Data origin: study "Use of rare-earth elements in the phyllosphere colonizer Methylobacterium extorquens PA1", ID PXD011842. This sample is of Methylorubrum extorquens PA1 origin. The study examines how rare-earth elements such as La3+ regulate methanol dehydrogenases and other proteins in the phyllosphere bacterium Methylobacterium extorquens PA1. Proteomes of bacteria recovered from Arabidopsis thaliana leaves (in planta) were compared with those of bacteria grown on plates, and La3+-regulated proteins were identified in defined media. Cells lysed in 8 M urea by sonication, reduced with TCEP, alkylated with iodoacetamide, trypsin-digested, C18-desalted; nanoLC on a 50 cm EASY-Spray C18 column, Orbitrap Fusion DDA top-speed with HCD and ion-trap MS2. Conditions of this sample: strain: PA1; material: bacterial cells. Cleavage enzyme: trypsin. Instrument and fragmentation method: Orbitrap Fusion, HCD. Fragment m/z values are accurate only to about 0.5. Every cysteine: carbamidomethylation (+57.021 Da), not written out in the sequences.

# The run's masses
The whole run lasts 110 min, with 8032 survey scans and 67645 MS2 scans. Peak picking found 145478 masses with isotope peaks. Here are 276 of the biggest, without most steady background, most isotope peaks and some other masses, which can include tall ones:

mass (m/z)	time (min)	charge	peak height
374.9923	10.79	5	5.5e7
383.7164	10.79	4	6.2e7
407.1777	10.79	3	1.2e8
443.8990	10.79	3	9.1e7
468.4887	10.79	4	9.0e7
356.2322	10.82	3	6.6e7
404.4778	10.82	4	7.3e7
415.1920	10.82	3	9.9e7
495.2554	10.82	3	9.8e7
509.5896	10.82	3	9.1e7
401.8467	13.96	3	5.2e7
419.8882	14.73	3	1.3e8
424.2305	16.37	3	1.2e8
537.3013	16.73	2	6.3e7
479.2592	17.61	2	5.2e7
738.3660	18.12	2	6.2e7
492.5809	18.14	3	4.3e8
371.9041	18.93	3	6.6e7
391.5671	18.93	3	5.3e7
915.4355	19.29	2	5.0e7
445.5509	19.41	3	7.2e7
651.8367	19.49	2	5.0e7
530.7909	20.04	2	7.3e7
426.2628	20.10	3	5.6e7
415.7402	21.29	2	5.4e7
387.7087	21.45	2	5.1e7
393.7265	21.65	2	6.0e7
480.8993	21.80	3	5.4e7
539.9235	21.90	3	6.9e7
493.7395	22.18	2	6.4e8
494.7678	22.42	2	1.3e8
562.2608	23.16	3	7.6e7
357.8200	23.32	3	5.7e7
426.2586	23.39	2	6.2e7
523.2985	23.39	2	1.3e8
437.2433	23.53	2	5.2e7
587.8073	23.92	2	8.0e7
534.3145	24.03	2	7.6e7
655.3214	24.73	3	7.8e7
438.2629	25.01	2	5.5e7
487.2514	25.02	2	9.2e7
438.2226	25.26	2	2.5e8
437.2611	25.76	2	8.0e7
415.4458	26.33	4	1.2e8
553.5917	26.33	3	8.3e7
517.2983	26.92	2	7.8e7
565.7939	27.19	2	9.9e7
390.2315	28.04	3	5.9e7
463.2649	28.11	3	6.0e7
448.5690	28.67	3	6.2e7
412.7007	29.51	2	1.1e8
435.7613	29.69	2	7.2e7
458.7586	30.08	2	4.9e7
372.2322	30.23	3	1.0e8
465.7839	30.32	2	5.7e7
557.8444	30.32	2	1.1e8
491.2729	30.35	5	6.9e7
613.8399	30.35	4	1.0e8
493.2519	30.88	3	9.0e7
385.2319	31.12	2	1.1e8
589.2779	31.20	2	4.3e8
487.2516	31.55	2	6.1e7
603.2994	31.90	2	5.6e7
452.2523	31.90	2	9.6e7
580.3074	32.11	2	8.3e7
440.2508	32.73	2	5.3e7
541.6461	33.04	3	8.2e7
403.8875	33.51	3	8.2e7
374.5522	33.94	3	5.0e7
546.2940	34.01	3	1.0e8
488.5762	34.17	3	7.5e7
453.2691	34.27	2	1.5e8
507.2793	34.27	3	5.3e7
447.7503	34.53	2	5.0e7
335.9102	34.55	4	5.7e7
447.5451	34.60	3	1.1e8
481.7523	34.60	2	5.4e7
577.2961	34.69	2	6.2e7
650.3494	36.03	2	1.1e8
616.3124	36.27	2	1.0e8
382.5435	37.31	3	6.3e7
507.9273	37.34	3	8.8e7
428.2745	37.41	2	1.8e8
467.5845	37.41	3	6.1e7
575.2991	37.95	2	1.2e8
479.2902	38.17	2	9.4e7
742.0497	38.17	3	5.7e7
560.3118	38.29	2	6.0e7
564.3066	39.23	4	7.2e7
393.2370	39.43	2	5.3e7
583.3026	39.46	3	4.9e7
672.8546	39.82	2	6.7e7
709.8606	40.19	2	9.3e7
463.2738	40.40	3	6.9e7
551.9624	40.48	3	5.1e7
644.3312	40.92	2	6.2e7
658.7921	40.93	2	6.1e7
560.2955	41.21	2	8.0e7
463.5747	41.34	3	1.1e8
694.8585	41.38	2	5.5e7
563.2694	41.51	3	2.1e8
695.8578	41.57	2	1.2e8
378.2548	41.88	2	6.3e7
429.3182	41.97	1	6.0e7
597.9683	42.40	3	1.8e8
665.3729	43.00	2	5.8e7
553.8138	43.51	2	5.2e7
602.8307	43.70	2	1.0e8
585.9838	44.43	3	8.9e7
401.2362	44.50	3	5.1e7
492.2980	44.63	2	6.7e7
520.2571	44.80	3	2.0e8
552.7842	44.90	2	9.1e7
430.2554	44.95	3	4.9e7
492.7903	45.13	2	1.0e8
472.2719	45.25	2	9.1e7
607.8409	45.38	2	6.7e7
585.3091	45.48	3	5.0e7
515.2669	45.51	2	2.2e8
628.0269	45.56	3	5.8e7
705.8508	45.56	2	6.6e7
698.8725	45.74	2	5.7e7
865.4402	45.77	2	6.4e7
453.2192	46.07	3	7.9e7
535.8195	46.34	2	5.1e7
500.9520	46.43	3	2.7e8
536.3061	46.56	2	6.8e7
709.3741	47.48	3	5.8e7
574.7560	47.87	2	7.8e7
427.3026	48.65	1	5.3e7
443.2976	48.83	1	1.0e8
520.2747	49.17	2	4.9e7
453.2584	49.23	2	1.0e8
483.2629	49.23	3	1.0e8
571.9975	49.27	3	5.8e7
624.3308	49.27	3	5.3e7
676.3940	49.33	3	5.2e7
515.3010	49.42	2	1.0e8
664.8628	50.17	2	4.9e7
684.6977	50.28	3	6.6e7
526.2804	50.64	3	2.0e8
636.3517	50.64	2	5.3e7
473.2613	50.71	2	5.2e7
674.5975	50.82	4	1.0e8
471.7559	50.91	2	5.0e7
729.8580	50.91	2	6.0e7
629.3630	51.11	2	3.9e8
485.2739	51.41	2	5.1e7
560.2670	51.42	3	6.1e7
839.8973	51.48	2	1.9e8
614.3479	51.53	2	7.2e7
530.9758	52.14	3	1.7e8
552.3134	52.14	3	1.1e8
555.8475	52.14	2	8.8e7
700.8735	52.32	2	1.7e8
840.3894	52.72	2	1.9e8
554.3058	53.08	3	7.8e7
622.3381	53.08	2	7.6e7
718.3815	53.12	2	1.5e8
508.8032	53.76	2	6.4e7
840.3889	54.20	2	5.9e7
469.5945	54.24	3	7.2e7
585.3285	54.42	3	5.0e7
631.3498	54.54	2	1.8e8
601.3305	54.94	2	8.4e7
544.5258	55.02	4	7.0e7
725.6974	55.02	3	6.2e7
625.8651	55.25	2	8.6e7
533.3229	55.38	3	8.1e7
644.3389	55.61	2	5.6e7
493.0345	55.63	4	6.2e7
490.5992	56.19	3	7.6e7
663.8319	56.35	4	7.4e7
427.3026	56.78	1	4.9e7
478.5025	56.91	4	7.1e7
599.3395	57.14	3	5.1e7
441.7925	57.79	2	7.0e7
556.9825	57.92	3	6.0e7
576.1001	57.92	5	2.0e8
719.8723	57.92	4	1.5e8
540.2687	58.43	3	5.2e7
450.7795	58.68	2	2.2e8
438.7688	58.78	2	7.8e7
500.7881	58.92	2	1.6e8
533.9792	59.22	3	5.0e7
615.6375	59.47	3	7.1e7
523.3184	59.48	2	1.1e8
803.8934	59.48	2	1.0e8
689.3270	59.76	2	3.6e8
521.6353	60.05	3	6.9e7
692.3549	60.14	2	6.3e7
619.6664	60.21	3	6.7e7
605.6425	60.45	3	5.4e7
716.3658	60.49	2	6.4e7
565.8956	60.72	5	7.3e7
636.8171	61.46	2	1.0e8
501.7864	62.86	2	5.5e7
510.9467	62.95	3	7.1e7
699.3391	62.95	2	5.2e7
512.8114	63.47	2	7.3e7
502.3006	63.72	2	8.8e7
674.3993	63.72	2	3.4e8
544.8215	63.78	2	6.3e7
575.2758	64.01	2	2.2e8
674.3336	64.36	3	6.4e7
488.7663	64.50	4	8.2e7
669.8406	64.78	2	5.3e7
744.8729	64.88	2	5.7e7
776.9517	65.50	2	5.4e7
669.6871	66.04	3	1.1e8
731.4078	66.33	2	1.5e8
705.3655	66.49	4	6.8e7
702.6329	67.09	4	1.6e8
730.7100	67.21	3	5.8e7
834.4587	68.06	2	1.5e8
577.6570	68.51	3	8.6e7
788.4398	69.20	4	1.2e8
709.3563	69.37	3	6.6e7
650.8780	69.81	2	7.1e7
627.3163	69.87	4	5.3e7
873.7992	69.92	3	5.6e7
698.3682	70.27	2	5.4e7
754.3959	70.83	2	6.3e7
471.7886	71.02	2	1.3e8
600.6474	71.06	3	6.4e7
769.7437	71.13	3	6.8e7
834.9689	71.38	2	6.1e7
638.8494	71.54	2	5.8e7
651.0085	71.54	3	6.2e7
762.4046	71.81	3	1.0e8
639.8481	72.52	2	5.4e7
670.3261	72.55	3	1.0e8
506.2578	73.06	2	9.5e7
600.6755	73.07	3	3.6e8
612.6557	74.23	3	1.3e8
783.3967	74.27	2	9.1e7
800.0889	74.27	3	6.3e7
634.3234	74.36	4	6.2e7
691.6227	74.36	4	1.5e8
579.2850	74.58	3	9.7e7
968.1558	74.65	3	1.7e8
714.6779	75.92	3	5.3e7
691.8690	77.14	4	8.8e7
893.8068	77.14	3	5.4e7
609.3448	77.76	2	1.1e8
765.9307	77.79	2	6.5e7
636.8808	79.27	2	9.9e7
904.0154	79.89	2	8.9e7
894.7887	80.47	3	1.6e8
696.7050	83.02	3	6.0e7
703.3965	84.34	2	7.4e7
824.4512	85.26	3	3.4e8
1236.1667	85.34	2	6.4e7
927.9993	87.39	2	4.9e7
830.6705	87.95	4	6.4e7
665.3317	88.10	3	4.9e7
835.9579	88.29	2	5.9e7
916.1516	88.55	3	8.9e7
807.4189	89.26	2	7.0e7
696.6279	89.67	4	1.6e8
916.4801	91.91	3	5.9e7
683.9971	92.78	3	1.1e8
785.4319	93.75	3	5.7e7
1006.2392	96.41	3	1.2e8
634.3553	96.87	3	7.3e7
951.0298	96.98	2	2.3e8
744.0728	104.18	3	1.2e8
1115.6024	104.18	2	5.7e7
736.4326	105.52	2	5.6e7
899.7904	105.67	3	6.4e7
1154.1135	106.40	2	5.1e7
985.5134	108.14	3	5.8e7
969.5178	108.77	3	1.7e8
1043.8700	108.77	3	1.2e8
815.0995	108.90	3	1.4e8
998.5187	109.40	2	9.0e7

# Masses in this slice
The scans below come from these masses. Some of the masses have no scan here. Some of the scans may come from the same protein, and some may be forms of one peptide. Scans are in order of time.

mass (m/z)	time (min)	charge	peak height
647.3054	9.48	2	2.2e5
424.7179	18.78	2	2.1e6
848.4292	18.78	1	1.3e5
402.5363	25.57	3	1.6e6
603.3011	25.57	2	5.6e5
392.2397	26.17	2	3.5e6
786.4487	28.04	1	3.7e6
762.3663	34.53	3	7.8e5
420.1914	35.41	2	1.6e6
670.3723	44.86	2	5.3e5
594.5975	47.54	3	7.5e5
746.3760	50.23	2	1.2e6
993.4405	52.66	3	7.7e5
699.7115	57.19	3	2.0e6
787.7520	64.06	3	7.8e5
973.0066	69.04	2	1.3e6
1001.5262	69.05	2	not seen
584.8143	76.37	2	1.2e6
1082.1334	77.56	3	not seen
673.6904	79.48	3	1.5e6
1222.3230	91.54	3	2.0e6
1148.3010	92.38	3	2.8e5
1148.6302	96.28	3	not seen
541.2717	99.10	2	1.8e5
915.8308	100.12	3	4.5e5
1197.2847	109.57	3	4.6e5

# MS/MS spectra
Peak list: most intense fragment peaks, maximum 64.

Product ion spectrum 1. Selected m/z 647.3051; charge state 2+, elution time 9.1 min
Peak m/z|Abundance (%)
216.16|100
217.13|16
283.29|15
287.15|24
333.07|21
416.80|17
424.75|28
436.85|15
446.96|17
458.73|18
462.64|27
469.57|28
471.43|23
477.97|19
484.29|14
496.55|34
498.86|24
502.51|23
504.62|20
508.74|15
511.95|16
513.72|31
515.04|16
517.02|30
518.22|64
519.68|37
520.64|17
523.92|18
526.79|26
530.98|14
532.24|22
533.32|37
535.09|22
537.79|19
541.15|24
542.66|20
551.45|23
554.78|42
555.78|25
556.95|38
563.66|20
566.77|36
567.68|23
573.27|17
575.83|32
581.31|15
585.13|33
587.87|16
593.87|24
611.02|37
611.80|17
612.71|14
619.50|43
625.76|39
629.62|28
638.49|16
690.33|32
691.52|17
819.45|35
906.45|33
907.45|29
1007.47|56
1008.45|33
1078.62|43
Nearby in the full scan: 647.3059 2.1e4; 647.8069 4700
Match: SQATSEATGQASR - confident
Peak annotations:
mz,ion
333.07,y3
518.22,y5
619.50,y6
690.33,y7
819.45,y8
906.45,y9
1007.47,y10
1078.62,y11
216.16,b2
287.15,b3
638.49,precursor-H2O++
691.52,y7 iso1
1008.45,y10 iso1

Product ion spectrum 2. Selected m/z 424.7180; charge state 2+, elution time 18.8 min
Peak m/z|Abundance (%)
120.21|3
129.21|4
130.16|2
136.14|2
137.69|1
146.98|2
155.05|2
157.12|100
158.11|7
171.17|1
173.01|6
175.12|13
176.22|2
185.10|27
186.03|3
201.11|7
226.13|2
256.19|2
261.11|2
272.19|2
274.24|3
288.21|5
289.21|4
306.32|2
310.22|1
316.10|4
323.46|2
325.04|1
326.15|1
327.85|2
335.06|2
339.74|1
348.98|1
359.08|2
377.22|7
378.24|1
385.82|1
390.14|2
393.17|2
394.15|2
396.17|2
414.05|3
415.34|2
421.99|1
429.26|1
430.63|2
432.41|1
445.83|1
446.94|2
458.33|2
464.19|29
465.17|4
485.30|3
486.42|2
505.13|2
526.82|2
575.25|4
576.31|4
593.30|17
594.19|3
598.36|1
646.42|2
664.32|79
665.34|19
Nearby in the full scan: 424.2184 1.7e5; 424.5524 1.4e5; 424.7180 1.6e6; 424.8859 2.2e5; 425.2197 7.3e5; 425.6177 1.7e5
Match: AIAESAMR - confident
Peak annotations:
mz,ion
175.12,y1
377.22,y3
464.19,y4
593.30,y5
664.32,y6
185.10,b2
575.25,y5-H2O
157.12,a2 or y1-H2O
378.24,y3 iso1
465.17,y4 iso1
594.19,y5 iso1
665.34,y6 iso1

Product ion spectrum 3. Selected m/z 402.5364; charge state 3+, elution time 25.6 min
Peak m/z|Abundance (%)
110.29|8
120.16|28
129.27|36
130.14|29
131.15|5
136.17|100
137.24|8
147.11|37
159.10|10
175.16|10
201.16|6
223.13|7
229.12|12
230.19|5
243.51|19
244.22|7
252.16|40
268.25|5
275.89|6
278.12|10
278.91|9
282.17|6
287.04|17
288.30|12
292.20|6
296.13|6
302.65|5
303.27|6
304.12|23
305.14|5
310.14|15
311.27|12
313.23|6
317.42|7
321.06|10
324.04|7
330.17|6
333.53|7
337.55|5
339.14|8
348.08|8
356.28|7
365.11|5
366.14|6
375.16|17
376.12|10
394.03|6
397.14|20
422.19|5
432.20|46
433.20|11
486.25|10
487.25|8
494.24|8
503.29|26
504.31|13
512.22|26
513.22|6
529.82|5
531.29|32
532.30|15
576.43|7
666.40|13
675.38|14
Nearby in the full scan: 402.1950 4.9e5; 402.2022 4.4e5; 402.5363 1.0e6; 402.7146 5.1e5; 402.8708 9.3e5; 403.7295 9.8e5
Match: FRQVYDSYK - confident
Peak annotations:
mz,ion
147.11,y1
310.14,y2
397.14,y3
512.22,y4
675.38,y5
529.82,y8++
304.12,b2
432.20,b3
531.29,b4
494.24,y4-H2O
136.17,imm Y
433.20,b3 iso1
513.22,y4 iso1
532.30,b4 iso1

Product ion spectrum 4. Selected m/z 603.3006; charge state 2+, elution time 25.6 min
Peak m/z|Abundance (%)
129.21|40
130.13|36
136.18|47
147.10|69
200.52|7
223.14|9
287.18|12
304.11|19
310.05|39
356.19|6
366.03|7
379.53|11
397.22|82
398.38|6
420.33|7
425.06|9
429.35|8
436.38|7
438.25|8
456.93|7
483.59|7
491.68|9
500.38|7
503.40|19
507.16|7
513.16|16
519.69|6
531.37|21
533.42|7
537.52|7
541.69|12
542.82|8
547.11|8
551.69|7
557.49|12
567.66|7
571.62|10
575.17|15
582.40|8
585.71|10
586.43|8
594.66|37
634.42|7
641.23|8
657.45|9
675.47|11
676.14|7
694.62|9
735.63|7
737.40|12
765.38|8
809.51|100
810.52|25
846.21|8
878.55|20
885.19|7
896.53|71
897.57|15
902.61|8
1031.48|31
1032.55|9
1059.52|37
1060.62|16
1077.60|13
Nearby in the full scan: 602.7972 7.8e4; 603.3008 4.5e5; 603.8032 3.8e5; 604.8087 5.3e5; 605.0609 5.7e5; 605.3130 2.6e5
Same neutral mass as scan 3, in a different charge state and at about the same time. Shared peaks include that scan's b2, b4, y1, y2, y3 and y5.
Match: FRQVYDSYK - confident
Peak annotations:
mz,ion
147.10,y1
310.05,y2
397.22,y3
675.47,y5
902.61,y7
304.11,b2
531.37,b4
694.62,b5
809.51,b6
896.53,b7
1059.52,b8
129.21,y1-H2O
287.18,b2-NH3
878.55,b7-H2O
594.66,precursor-H2O++
136.18,imm Y
398.38,y3 iso1
810.52,b6 iso1
897.57,b7 iso1
1060.62,b8 iso1

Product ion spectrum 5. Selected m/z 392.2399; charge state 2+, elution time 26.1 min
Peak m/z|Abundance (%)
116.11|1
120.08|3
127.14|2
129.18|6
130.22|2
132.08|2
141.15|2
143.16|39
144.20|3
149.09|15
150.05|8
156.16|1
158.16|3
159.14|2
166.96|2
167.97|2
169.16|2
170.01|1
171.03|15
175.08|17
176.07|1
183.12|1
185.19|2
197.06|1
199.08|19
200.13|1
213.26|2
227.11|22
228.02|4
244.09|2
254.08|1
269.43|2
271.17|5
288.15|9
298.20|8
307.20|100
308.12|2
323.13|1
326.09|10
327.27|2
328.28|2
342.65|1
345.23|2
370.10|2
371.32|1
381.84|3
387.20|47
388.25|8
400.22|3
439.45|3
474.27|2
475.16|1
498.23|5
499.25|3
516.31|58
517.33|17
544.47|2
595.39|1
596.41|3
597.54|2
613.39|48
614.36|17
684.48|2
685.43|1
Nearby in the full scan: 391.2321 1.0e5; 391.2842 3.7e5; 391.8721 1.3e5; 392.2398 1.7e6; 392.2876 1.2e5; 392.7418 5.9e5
Match: VAPEVIR - confident
Peak annotations:
mz,ion
175.08,y1
288.15,y2
387.20,y3
516.31,y4
613.39,y5
307.20,y5++
171.03,b2
271.17,y2-NH3
498.23,y4-H2O
143.16,a2
388.25,y3 iso1
517.33,y4 iso1
614.36,y5 iso1

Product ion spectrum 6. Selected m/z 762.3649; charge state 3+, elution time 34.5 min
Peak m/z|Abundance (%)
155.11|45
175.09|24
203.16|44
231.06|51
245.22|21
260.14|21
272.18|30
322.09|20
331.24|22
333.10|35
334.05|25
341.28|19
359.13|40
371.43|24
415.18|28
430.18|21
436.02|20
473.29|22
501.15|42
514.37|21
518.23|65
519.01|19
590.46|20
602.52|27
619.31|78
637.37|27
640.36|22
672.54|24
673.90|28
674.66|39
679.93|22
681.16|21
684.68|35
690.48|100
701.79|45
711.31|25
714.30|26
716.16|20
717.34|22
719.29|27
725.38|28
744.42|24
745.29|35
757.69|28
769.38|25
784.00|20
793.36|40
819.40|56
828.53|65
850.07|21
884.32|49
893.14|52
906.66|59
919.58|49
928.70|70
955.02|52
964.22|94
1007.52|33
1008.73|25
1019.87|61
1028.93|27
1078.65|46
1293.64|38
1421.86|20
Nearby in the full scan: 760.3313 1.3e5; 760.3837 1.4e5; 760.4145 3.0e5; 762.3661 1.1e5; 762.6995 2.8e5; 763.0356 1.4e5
Against scan 1, this peptide measures about 991.48 Da heavier. Shared peaks include scan 1's y3, y5, y6, y8, y9, y10 and y11.
Match: VMQAAEAYKSQATSEATGQASR - confident
Peak annotations:
mz,ion
175.09,y1
333.10,y3
518.23,y5
619.31,y6
819.40,y8
906.66,y9
1007.52,y10
1078.65,y11
1293.64,y13
1421.86,y14
711.31,y14++
793.36,y15++
828.53,y16++
893.14,y17++
928.70,y18++
964.22,y19++
231.06,b2
359.13,b3
430.18,b4
501.15,b5
884.32,b17++
245.22,y2-NH3
784.00,y15-H2O++
341.28,b3-H2O
203.16,a2
331.24,a3
473.29,a5
690.48,y7 or b13++

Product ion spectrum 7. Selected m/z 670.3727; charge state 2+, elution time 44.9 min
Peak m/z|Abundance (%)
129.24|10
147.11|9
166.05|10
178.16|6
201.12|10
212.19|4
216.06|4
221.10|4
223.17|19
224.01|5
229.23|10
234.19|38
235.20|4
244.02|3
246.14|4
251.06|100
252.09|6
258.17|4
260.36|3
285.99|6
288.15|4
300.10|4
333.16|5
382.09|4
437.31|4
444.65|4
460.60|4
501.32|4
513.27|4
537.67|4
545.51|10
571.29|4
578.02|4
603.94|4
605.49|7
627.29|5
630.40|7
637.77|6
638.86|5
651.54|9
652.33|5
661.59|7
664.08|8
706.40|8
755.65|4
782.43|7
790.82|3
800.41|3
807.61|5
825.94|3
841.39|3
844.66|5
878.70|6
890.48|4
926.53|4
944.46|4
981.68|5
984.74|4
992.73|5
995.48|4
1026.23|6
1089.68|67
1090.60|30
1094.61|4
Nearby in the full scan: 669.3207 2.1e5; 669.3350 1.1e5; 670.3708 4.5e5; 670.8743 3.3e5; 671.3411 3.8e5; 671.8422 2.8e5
Match: LHPNATFVVDVK - confident
Peak annotations:
mz,ion
147.11,y1
246.14,y2
706.40,y6
807.61,y7
1089.68,y10
545.51,y10++
251.06,b2
1094.61,b10
129.24,y1-H2O
229.23,y2-NH3
223.17,a2
1090.60,y10 iso1

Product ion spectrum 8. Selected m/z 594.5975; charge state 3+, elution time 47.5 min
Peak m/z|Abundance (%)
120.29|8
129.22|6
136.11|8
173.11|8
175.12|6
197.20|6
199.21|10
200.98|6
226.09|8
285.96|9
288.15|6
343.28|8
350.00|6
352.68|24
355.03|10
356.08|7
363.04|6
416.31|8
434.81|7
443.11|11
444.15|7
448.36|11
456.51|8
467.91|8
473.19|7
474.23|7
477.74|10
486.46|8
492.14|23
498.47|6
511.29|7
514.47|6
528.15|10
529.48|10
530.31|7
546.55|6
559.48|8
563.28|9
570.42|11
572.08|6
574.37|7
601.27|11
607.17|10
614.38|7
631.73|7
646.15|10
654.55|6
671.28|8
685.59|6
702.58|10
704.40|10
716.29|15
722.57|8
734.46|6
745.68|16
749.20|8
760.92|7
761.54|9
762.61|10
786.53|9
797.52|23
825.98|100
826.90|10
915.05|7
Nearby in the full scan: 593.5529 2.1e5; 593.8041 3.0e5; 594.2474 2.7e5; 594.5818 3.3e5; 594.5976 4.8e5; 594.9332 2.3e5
Match: MGAERPMTFGPDEMGR - confident
Peak annotations:
mz,ion
175.12,y1
363.04,y3
492.14,y4
607.17,y5
704.40,y6
352.68,y6++
797.52,y14++
825.98,y15++
511.29,b9++
646.15,b12++
474.23,y4-H2O
528.15,b5-NH3
761.54,y7 or y13++
120.29,imm F

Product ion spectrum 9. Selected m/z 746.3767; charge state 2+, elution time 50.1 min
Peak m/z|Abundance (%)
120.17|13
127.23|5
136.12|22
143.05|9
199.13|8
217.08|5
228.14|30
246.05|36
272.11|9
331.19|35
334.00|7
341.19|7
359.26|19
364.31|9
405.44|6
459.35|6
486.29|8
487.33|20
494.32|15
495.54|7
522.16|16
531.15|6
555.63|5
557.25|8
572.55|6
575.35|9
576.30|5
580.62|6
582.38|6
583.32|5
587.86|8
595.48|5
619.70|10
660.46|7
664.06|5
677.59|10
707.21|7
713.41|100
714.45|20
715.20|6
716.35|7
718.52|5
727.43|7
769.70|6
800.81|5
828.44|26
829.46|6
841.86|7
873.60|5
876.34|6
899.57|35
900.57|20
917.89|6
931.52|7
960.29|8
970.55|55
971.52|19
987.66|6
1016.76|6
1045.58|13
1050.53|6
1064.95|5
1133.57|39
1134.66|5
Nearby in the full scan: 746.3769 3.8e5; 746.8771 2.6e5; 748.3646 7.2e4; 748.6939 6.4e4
Match: STGLYAADPELQAR - confident
Peak annotations:
mz,ion
487.33,y4
713.41,y6
828.44,y7
899.57,y8
970.55,y9
1133.57,y10
359.26,b4
522.16,b5
876.34,b9
341.19,b4-H2O
575.35,b6-H2O
331.19,a4
494.32,a5
228.14,b3-H2O or y2-H2O
246.05,b3 or y2
136.12,imm Y
714.45,y6 iso1
829.46,y7 iso1
900.57,y8 iso1
971.52,y9 iso1
1134.66,y10 iso1

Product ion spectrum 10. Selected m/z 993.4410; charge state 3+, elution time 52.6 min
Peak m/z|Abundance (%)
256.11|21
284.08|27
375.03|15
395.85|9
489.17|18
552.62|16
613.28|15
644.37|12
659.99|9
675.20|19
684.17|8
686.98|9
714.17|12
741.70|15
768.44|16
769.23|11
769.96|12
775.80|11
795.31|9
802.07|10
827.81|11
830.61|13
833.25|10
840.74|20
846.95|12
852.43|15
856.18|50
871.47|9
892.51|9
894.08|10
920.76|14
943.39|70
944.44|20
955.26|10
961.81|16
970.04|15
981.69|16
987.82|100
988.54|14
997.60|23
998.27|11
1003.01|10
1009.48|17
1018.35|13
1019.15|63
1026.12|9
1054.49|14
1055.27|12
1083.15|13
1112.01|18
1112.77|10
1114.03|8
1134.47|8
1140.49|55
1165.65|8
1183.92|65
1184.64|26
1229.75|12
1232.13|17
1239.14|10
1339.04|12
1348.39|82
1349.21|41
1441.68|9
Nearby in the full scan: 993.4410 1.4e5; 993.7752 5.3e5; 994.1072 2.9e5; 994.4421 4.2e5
Match: PWSNQSGGGGGPWGRPGGGGGGN[Deamidated]GGGPWGGGGGGK - fairly confident
Peak annotations:
mz,ion
375.03,y5
489.17,y7
675.20,y8
943.39,y12
827.81,y21++
856.18,y22++
997.60,y24++
1026.12,y25++
1054.49,y26++
1083.15,y27++
1140.49,y29++
1183.92,y30++
1348.39,y33++
284.08,b2
613.28,b5
871.47,b9
846.95,b18++
1018.35,b23++
1339.04,y33-H2O++
1009.48,b23-H2O++
256.11,a2
944.44,y12 iso1

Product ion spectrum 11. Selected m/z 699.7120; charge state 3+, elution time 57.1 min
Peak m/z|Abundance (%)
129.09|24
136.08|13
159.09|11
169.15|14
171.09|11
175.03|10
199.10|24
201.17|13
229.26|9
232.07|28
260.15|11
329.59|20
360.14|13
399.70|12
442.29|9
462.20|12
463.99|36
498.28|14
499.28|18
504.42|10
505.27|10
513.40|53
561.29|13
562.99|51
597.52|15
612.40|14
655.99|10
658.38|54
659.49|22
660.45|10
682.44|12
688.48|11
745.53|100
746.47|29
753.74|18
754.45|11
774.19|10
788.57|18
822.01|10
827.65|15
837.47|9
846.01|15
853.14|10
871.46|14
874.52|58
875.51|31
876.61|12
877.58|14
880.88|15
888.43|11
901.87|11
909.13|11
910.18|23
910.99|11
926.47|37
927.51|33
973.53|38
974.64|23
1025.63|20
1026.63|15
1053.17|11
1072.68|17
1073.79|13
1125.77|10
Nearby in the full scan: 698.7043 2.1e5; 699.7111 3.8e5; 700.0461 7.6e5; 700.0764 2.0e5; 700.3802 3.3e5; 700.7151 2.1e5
Match: ASSNKPELVVVVESPVSEAR - confident
Peak annotations:
mz,ion
462.20,y4
561.29,y5
658.38,y6
745.53,y7
874.52,y8
973.53,y9
1072.68,y10
159.09,b2
360.14,b4
827.65,b8
463.99,b9++
1025.63,b10
513.40,b10++
562.99,b11++
612.40,b12++
504.42,b10-H2O++
853.14,b17-H2O++
659.49,y6 iso1
746.47,y7 iso1
875.51,y8 iso1
974.64,y9 iso1
1026.63,b10 iso1
1073.79,y10 iso1

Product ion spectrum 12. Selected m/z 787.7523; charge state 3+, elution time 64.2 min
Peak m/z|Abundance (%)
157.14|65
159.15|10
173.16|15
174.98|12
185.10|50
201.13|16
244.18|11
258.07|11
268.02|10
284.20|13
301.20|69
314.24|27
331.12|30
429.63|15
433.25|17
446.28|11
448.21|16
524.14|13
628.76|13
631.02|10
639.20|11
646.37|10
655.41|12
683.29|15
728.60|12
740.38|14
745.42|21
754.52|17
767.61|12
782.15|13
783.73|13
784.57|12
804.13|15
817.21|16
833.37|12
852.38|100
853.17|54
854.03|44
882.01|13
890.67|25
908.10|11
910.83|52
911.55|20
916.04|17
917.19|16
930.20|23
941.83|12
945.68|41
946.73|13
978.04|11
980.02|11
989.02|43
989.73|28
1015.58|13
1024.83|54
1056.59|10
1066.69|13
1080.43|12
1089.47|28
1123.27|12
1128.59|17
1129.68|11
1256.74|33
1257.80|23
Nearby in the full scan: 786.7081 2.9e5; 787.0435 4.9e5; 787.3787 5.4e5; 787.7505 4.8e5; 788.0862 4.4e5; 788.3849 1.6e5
Match: ALEASGEPVGGHPITSLVTVN[Deamidated]GVR - confident
Peak annotations:
mz,ion
174.98,y1
331.12,y3
446.28,y4
646.37,y6
745.42,y7
1256.74,y12
628.76,y12++
754.52,y15++
804.13,y16++
852.38,y17++
631.02,y19+++
989.02,y20++
1024.83,y21++
1089.47,y22++
185.10,b2
911.55,b10
157.14,a2 or y1-H2O
314.24,b3 or y3-NH3
945.68,y9 or y19++
782.15,precursor-H2O+++
1257.80,y12 iso1

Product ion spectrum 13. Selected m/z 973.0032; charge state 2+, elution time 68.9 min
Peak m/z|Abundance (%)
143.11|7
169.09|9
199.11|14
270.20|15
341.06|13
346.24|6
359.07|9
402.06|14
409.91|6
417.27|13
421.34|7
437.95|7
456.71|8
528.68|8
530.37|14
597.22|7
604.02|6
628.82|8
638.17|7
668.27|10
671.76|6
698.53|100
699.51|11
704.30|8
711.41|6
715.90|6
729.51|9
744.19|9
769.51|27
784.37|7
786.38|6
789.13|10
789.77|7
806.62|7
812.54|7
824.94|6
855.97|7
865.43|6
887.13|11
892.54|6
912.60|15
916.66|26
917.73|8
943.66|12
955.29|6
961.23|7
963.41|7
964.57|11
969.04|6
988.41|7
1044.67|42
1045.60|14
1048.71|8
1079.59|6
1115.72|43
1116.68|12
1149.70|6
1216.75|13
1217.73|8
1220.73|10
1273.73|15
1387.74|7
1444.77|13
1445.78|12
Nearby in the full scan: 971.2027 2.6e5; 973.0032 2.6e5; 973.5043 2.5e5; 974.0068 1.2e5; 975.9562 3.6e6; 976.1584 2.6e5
Match: VVAACGNGTAGAFAPALLER - confident
Peak annotations:
mz,ion
417.27,y3
530.37,y4
698.53,y6
769.51,y7
916.66,y8
1044.67,y10
1115.72,y11
1216.75,y12
1273.73,y13
1444.77,y15
199.11,b2
270.20,b3
729.51,b8
711.41,b8-H2O
812.54,b9-H2O
699.51,y6 iso1
917.73,y8 iso1
1045.60,y10 iso1
1116.68,y11 iso1
1217.73,y12 iso1
1445.78,y15 iso1

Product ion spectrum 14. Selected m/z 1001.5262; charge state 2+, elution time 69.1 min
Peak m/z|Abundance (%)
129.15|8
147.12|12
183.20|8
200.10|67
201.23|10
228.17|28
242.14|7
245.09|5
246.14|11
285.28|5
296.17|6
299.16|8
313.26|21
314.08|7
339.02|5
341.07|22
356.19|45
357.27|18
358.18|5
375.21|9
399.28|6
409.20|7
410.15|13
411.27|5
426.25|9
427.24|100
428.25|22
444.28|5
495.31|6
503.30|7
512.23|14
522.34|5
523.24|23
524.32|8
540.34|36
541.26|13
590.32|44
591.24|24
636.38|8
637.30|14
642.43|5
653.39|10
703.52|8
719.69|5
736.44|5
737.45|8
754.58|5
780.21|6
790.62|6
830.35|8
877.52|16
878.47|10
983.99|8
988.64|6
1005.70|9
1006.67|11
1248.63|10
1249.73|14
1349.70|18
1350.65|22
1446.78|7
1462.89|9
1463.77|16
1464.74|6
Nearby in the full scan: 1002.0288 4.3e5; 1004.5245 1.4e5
Match: NIQAILTNEQSSISQEVK - confident
Peak annotations:
mz,ion
147.12,y1
246.14,y2
375.21,y3
503.30,y4
590.32,y5
703.52,y6
790.62,y7
877.52,y8
1005.70,y9
1248.63,y11
1349.70,y12
1462.89,y13
228.17,b2
356.19,b3
427.24,b4
540.34,b5
653.39,b6
754.58,b7
129.15,y1-H2O
988.64,y9-NH3
409.20,b4-H2O
410.15,b4-NH3
522.34,b5-H2O
523.24,b5-NH3
636.38,b6-NH3
736.44,b7-H2O
737.45,b7-NH3
200.10,a2
399.28,a4
512.23,a5
411.27,b4-NH3 iso1
428.25,b4 iso1
524.32,b5-NH3 iso1
541.26,b5 iso1
878.47,y8 iso1

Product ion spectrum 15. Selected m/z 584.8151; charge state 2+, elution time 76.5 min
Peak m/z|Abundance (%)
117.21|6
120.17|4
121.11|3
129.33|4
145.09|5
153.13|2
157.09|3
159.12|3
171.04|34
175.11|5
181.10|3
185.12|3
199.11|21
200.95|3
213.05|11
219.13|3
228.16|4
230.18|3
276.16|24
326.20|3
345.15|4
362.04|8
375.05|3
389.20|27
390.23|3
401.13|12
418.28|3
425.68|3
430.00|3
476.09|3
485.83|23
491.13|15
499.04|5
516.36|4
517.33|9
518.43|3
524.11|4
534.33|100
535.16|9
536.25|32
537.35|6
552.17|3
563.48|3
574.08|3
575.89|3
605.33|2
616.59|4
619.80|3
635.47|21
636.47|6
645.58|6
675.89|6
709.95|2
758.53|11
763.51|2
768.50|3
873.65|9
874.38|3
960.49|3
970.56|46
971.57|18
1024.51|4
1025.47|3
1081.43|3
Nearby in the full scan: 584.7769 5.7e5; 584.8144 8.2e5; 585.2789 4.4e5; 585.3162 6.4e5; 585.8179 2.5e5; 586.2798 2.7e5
Match: TPPDLEDLLR - confident
Peak annotations:
mz,ion
175.11,y1
401.13,y3
516.36,y4
758.53,y6
873.65,y7
970.56,y8
485.83,y8++
534.33,y9++
199.11,b2
768.50,b7
157.09,y1-H2O
181.10,b2-H2O
635.47,b6-H2O
171.04,a2
636.47,b6-H2O iso1
971.57,y8 iso1

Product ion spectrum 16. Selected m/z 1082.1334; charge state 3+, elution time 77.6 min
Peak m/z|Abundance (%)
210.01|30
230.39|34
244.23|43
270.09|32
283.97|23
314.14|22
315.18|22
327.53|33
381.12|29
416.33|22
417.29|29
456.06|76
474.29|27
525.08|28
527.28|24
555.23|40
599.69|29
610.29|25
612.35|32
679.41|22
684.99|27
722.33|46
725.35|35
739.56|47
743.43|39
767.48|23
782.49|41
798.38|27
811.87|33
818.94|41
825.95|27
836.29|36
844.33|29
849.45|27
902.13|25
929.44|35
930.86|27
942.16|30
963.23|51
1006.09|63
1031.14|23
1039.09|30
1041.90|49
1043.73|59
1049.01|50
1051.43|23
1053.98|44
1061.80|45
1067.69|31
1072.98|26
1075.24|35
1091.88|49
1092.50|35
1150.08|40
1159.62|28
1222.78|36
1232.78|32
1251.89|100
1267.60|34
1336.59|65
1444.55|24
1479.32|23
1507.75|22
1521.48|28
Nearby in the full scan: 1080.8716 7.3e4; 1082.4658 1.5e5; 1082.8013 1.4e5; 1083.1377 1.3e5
Match: ETGADVGLGFDGDGDRCGVVDDEGEEIFADK - fairly confident
Peak annotations:
mz,ion
722.33,y6
1267.60,y11
1006.09,y18++
1091.88,y20++
1222.78,y22++
1251.89,y23++
1336.59,y25++
1479.32,y28++
1507.75,y29++
474.29,b5
743.43,b8
315.18,y3-H2O
270.09,b3-H2O
555.23,b6-H2O
725.35,b8-H2O
929.44,b10-H2O
930.86,b19-H2O++

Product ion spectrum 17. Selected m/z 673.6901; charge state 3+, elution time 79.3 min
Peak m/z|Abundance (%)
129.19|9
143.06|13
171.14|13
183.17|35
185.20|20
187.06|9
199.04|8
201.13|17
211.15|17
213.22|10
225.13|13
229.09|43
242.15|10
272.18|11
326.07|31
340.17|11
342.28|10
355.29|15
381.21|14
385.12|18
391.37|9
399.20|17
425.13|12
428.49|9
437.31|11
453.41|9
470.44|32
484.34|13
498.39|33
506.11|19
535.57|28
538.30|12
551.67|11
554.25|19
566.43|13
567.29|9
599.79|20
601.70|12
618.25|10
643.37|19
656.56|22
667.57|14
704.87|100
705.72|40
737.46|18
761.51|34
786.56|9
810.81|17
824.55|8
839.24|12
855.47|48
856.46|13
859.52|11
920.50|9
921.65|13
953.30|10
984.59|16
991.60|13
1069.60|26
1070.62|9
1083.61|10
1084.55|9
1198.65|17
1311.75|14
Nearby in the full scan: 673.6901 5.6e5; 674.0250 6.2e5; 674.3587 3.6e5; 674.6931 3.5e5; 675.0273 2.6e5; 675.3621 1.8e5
Match: LGVEVIPLDVEPDHSFPR - confident
Peak annotations:
mz,ion
272.18,y2
643.37,y5
855.47,y7
428.49,y7++
984.59,y8
1083.61,y9
1198.65,y10
599.79,y10++
1311.75,y11
656.56,y11++
704.87,y12++
470.44,y12+++
761.51,y13++
171.14,b2
399.20,b4
498.39,b5
381.21,b4-H2O
143.06,a2
242.15,a3
856.46,y7 iso1

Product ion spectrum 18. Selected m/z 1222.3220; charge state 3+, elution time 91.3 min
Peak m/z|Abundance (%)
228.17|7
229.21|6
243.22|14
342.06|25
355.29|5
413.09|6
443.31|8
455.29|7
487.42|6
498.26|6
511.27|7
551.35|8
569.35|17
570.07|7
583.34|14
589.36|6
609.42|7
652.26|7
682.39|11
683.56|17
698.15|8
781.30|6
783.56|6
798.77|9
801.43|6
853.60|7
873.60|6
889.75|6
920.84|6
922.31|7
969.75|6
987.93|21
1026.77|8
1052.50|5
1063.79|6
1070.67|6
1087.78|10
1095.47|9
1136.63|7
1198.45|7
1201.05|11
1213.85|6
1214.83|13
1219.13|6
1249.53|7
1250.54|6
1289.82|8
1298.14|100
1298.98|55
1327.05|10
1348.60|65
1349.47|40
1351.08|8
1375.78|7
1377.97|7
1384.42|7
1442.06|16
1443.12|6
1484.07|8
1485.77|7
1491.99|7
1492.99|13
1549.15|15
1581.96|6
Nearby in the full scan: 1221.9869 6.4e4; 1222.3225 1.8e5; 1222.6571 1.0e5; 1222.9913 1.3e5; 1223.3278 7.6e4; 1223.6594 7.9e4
Match: IEVVQLTSVTPPPEVRPAFIDVN[Deamidated]AAQQYAQQVR - doubtful; alternatively IEVVQLTSVTPPPEVRPAFIDVNAAQQYAQQVR picked at isotope +1 - doubtful; alternatively IEVVQLTSVTPPPEVRPAFIDVNAAQQ[Deamidated]YAQQVR - doubtful; alternatively IEVVQLTSVTPPPEVRPAFIDVNAAQ[Deamidated]QYAQQVR - doubtful
Peak annotations for the leading candidate:
mz,ion
1201.05,y21++
1249.53,y22++
1298.14,y23++
1348.60,y24++
1442.06,y26++
1549.15,y28++
243.22,b2
342.06,b3
569.35,b5
682.39,b6
783.56,b7
969.75,b9
1070.67,b10
873.60,b16++
922.31,b17++
1087.78,b20++
583.34,y5-H2O
551.35,b5-H2O
853.60,b8-NH3
1052.50,b10-H2O

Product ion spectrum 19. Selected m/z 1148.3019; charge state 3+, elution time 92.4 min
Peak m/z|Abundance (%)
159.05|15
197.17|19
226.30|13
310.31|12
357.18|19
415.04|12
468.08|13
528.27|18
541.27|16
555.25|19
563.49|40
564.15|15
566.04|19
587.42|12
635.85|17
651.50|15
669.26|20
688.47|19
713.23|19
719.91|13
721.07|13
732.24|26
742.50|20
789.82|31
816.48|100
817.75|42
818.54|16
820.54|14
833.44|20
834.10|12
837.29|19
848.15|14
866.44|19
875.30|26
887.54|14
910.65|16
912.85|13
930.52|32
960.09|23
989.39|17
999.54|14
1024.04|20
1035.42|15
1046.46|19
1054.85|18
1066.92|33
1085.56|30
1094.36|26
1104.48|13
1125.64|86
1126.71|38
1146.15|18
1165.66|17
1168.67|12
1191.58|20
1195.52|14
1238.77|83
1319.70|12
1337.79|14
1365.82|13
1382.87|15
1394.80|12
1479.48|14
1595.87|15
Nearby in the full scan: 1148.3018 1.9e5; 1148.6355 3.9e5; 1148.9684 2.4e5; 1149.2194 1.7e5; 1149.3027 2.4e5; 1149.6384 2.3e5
Match: VLGSVNKVIIDQNGGVAGANAAGVLPVLPLMENGR - fairly confident
Peak annotations:
mz,ion
816.48,y7
1125.64,y10
563.49,y10++
1238.77,y11
1337.79,y12
1394.80,y13
357.18,b4
910.65,b9
833.44,b17++
1094.36,b24-H2O++
1126.71,y10 iso1

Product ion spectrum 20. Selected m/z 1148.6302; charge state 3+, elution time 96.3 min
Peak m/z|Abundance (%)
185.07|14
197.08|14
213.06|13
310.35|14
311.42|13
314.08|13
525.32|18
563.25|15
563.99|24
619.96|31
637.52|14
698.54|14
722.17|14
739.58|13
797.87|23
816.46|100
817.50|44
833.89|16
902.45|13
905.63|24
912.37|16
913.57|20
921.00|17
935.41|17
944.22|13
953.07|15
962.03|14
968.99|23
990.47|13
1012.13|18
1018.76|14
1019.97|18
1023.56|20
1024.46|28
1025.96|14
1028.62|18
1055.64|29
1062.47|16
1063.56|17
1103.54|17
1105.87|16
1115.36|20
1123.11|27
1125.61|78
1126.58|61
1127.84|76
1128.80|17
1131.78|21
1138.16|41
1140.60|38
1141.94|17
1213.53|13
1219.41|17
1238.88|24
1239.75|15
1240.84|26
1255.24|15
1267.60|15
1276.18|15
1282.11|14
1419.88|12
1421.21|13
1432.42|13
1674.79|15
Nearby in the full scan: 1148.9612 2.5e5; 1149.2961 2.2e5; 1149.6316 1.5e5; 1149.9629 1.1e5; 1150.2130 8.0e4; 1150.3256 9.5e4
Compared with scan 19, this peptide measures about 0.98 Da heavier. Shared peaks include scan 19's b17++, y7, y10 and y11.
Match: VLGSVNKVIIDQN[Deamidated]GGVAGANAAGVLPVLPLMENGR - leaning; alternatively VLGSVNKVIIDQNGGVAGAN[Deamidated]AAGVLPVLPLMENGR - doubtful; alternatively VLGSVNKVIIDQ[Deamidated]NGGVAGANAAGVLPVLPLMENGR - doubtful
Peak annotations for the leading candidate:
mz,ion
816.46,y7
1028.62,y9
1125.61,y10
1238.88,y11
619.96,y11++
1267.60,y26++
213.06,b2
698.54,b7
833.89,b17++
990.47,b21++
1025.96,b22++
1103.54,b24++
1419.88,b30++
185.07,a2
817.50,y7 iso1
1126.58,y10 iso1
1239.75,y11 iso1

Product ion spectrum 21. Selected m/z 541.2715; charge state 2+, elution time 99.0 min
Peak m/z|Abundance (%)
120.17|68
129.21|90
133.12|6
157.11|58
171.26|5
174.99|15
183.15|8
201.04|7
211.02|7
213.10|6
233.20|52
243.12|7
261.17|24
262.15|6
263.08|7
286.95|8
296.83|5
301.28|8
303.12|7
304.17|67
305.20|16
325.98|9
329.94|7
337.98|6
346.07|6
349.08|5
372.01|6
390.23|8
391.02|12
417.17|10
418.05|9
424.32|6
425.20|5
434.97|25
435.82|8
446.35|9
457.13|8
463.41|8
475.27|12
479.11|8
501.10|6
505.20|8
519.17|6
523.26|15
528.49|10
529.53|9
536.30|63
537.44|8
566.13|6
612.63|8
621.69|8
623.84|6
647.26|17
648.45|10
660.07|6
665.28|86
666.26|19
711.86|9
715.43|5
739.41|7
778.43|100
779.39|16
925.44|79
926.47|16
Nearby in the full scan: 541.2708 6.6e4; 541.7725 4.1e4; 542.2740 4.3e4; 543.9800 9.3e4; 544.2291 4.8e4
Match: [Carbamyl]-IFLETMER - fairly confident
Peak annotations:
mz,ion
174.99,y1
434.97,y3
536.30,y4
665.28,y5
778.43,y6
925.44,y7
463.41,y7++
157.11,b1
417.17,b3
647.26,b5
519.17,y4-NH3
129.21,a1
304.17,y2 or b2
120.17,imm F
435.82,y3 iso1
537.44,y4 iso1
666.26,y5 iso1
779.39,y6 iso1
926.47,y7 iso1

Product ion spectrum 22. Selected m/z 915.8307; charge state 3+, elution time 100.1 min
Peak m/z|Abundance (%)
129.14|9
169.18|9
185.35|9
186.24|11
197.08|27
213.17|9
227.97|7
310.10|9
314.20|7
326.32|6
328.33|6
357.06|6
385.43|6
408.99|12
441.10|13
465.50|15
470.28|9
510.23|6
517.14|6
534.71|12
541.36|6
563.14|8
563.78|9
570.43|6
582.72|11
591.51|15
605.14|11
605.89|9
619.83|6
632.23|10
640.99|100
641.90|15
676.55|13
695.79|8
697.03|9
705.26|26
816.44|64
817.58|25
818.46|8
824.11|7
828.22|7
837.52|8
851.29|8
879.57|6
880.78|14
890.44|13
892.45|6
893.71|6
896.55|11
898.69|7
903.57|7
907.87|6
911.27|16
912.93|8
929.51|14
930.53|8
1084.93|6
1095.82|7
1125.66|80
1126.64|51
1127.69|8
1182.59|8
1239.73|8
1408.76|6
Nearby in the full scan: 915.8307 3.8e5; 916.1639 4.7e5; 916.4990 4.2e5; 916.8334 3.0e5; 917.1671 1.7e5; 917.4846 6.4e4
Compared with scan 19, the neutral mass is about 697.41 Da lighter. The peaks in common include that scan's y7, y10 and y10++. Shifted by that mass: scan 19's b9 to 213.17 (b2 here).
Match: VIIDQNGGVAGANAAGVLPVLPLMENGR - fairly confident
Peak annotations:
mz,ion
816.44,y7
408.99,y7++
929.51,y8
465.50,y8++
1125.66,y10
563.78,y10++
619.83,y11++
890.44,y18++
213.17,b2
326.32,b3
896.55,b9
640.99,b14++
676.55,b15++
1408.76,b16
705.26,b16++
879.57,b9-NH3
695.79,b16-H2O++
541.36,a5
817.58,y7 iso1
930.53,y8 iso1
1126.64,y10 iso1

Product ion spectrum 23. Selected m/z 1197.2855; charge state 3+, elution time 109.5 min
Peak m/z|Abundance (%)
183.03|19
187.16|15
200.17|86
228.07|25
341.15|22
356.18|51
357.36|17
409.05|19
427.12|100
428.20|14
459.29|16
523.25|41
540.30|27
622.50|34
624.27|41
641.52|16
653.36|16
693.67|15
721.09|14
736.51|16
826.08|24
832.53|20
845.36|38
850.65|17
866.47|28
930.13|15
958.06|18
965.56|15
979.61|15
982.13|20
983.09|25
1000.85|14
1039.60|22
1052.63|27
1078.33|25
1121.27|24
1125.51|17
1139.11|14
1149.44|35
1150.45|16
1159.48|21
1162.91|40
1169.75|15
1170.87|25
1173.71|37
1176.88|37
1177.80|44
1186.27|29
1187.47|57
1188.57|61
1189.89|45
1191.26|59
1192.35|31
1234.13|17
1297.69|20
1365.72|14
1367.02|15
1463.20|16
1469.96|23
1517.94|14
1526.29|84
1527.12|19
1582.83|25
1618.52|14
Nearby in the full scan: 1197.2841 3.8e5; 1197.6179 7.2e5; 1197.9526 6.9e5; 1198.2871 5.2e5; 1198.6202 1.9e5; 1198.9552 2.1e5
Against scan 14, this peptide measures about 1587.80 Da heavier. Recurring here: scan 14's b2, b3, b4, b5 and b6.
Match: NIQAILTNEQSSISQEVKEIVQSALDEYGAGVR - fairly confident
Peak annotations:
mz,ion
459.29,y5
622.50,y6
866.47,y8
979.61,y9
982.13,y18++
1189.89,y22++
1159.48,y32+++
228.07,b2
356.18,b3
427.12,b4
540.30,b5
653.36,b6
1125.51,b10
1162.91,b21++
523.25,b5-NH3
736.51,b7-H2O
200.17,a2
1191.26,precursor-H2O+++
357.36,b3 iso1
428.20,b4 iso1

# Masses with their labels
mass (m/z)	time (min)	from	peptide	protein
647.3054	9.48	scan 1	SQATSEATGQASR	Protein HflK (A0A1S1PE74)
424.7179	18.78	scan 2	AIAESAMR	Protein HflK (A0A1S1PE74)
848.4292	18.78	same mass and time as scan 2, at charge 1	AIAESAMR	Protein HflK (A0A1S1PE74)
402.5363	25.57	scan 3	FRQVYDSYK	Protein HflK (A0A1S1PE74)
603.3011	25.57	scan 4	FRQVYDSYK	Protein HflK (A0A1S1PE74)
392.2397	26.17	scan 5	VAPEVIR	Protein HflK (A0A1S1PE74)
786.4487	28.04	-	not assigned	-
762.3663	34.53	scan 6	VMQAAEAYKSQATSEATGQASR	Protein HflK (A0A1S1PE74)
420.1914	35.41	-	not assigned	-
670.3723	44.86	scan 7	LHPNATFVVDVK	Phosphomannomutase/phosphoglucomutase (A0AAX3WEF5)
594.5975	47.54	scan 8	MGAERPMTFGPDEMGR	Phosphomannomutase/phosphoglucomutase (A0AAX3WEF5)
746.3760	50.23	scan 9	STGLYAADPELQAR	Phosphomannomutase/phosphoglucomutase (A0AAX3WEF5)
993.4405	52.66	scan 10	PWSNQSGGGGGPWGRPGGGGGGN[Deamidated]GGGPWGGGGGGK	Protein HflK (A0A1S1PE74)
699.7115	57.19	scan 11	ASSNKPELVVVVESPVSEAR	Phosphomannomutase/phosphoglucomutase (A0AAX3WEF5)
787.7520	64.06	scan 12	ALEASGEPVGGHPITSLVTVN[Deamidated]GVR	Phosphomannomutase/phosphoglucomutase (A0AAX3WEF5)
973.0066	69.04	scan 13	VVAACGNGTAGAFAPALLER	Phosphomannomutase/phosphoglucomutase (A0AAX3WEF5)
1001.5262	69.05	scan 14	NIQAILTNEQSSISQEVK	Protein HflK (A0A1S1PE74)
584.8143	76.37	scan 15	TPPDLEDLLR	Protein HflK (A0A1S1PE74)
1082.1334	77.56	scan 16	ETGADVGLGFDGDGDRCGVVDDEGEEIFADK	Phosphomannomutase/phosphoglucomutase (A0AAX3WEF5)
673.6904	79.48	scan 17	LGVEVIPLDVEPDHSFPR	Phosphomannomutase/phosphoglucomutase (A0AAX3WEF5)
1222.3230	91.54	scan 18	IEVVQLTSVTPPPEVRPAFIDVN[Deamidated]AAQQYAQQVR (only a guess)	Protein HflK (A0A1S1PE74), if the peptide is right
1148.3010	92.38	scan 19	VLGSVNKVIIDQNGGVAGANAAGVLPVLPLMENGR	Protein HflK (A0A1S1PE74)
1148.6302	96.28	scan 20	VLGSVNKVIIDQN[Deamidated]GGVAGANAAGVLPVLPLMENGR (site uncertain)	Protein HflK (A0A1S1PE74)
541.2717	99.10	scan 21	[Carbamyl]-IFLETMER	Protein HflK (A0A1S1PE74)
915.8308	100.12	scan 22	VIIDQNGGVAGANAAGVLPVLPLMENGR	Protein HflK (A0A1S1PE74)
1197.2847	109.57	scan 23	NIQAILTNEQSSISQEVKEIVQSALDEYGAGVR	Protein HflK (A0A1S1PE74)

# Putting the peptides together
- Scans 1, 2, 3, 4, 5, 6, 10, 14, 15, 19, 20, 21, 22 and 23: 12 peptides of Protein HflK (BK022_00535, A0A1S1PE74, Methylorubrum extorquens). These scans cover residues 2-46, 191-198, 205-237, 291-328 and 331-373 of its 382 residues. Scan 18 may belong here too.
- Scans 7, 8, 9, 11, 12, 13, 16 and 17: 8 peptides of Phosphomannomutase/phosphoglucomutase (KEC54_23145, A0AAX3WEF5, Methylorubrum extorquens). These scans cover residues 140-155, 200-237, 257-287, 299-324, 427-450 and 463-482 of its 507 residues.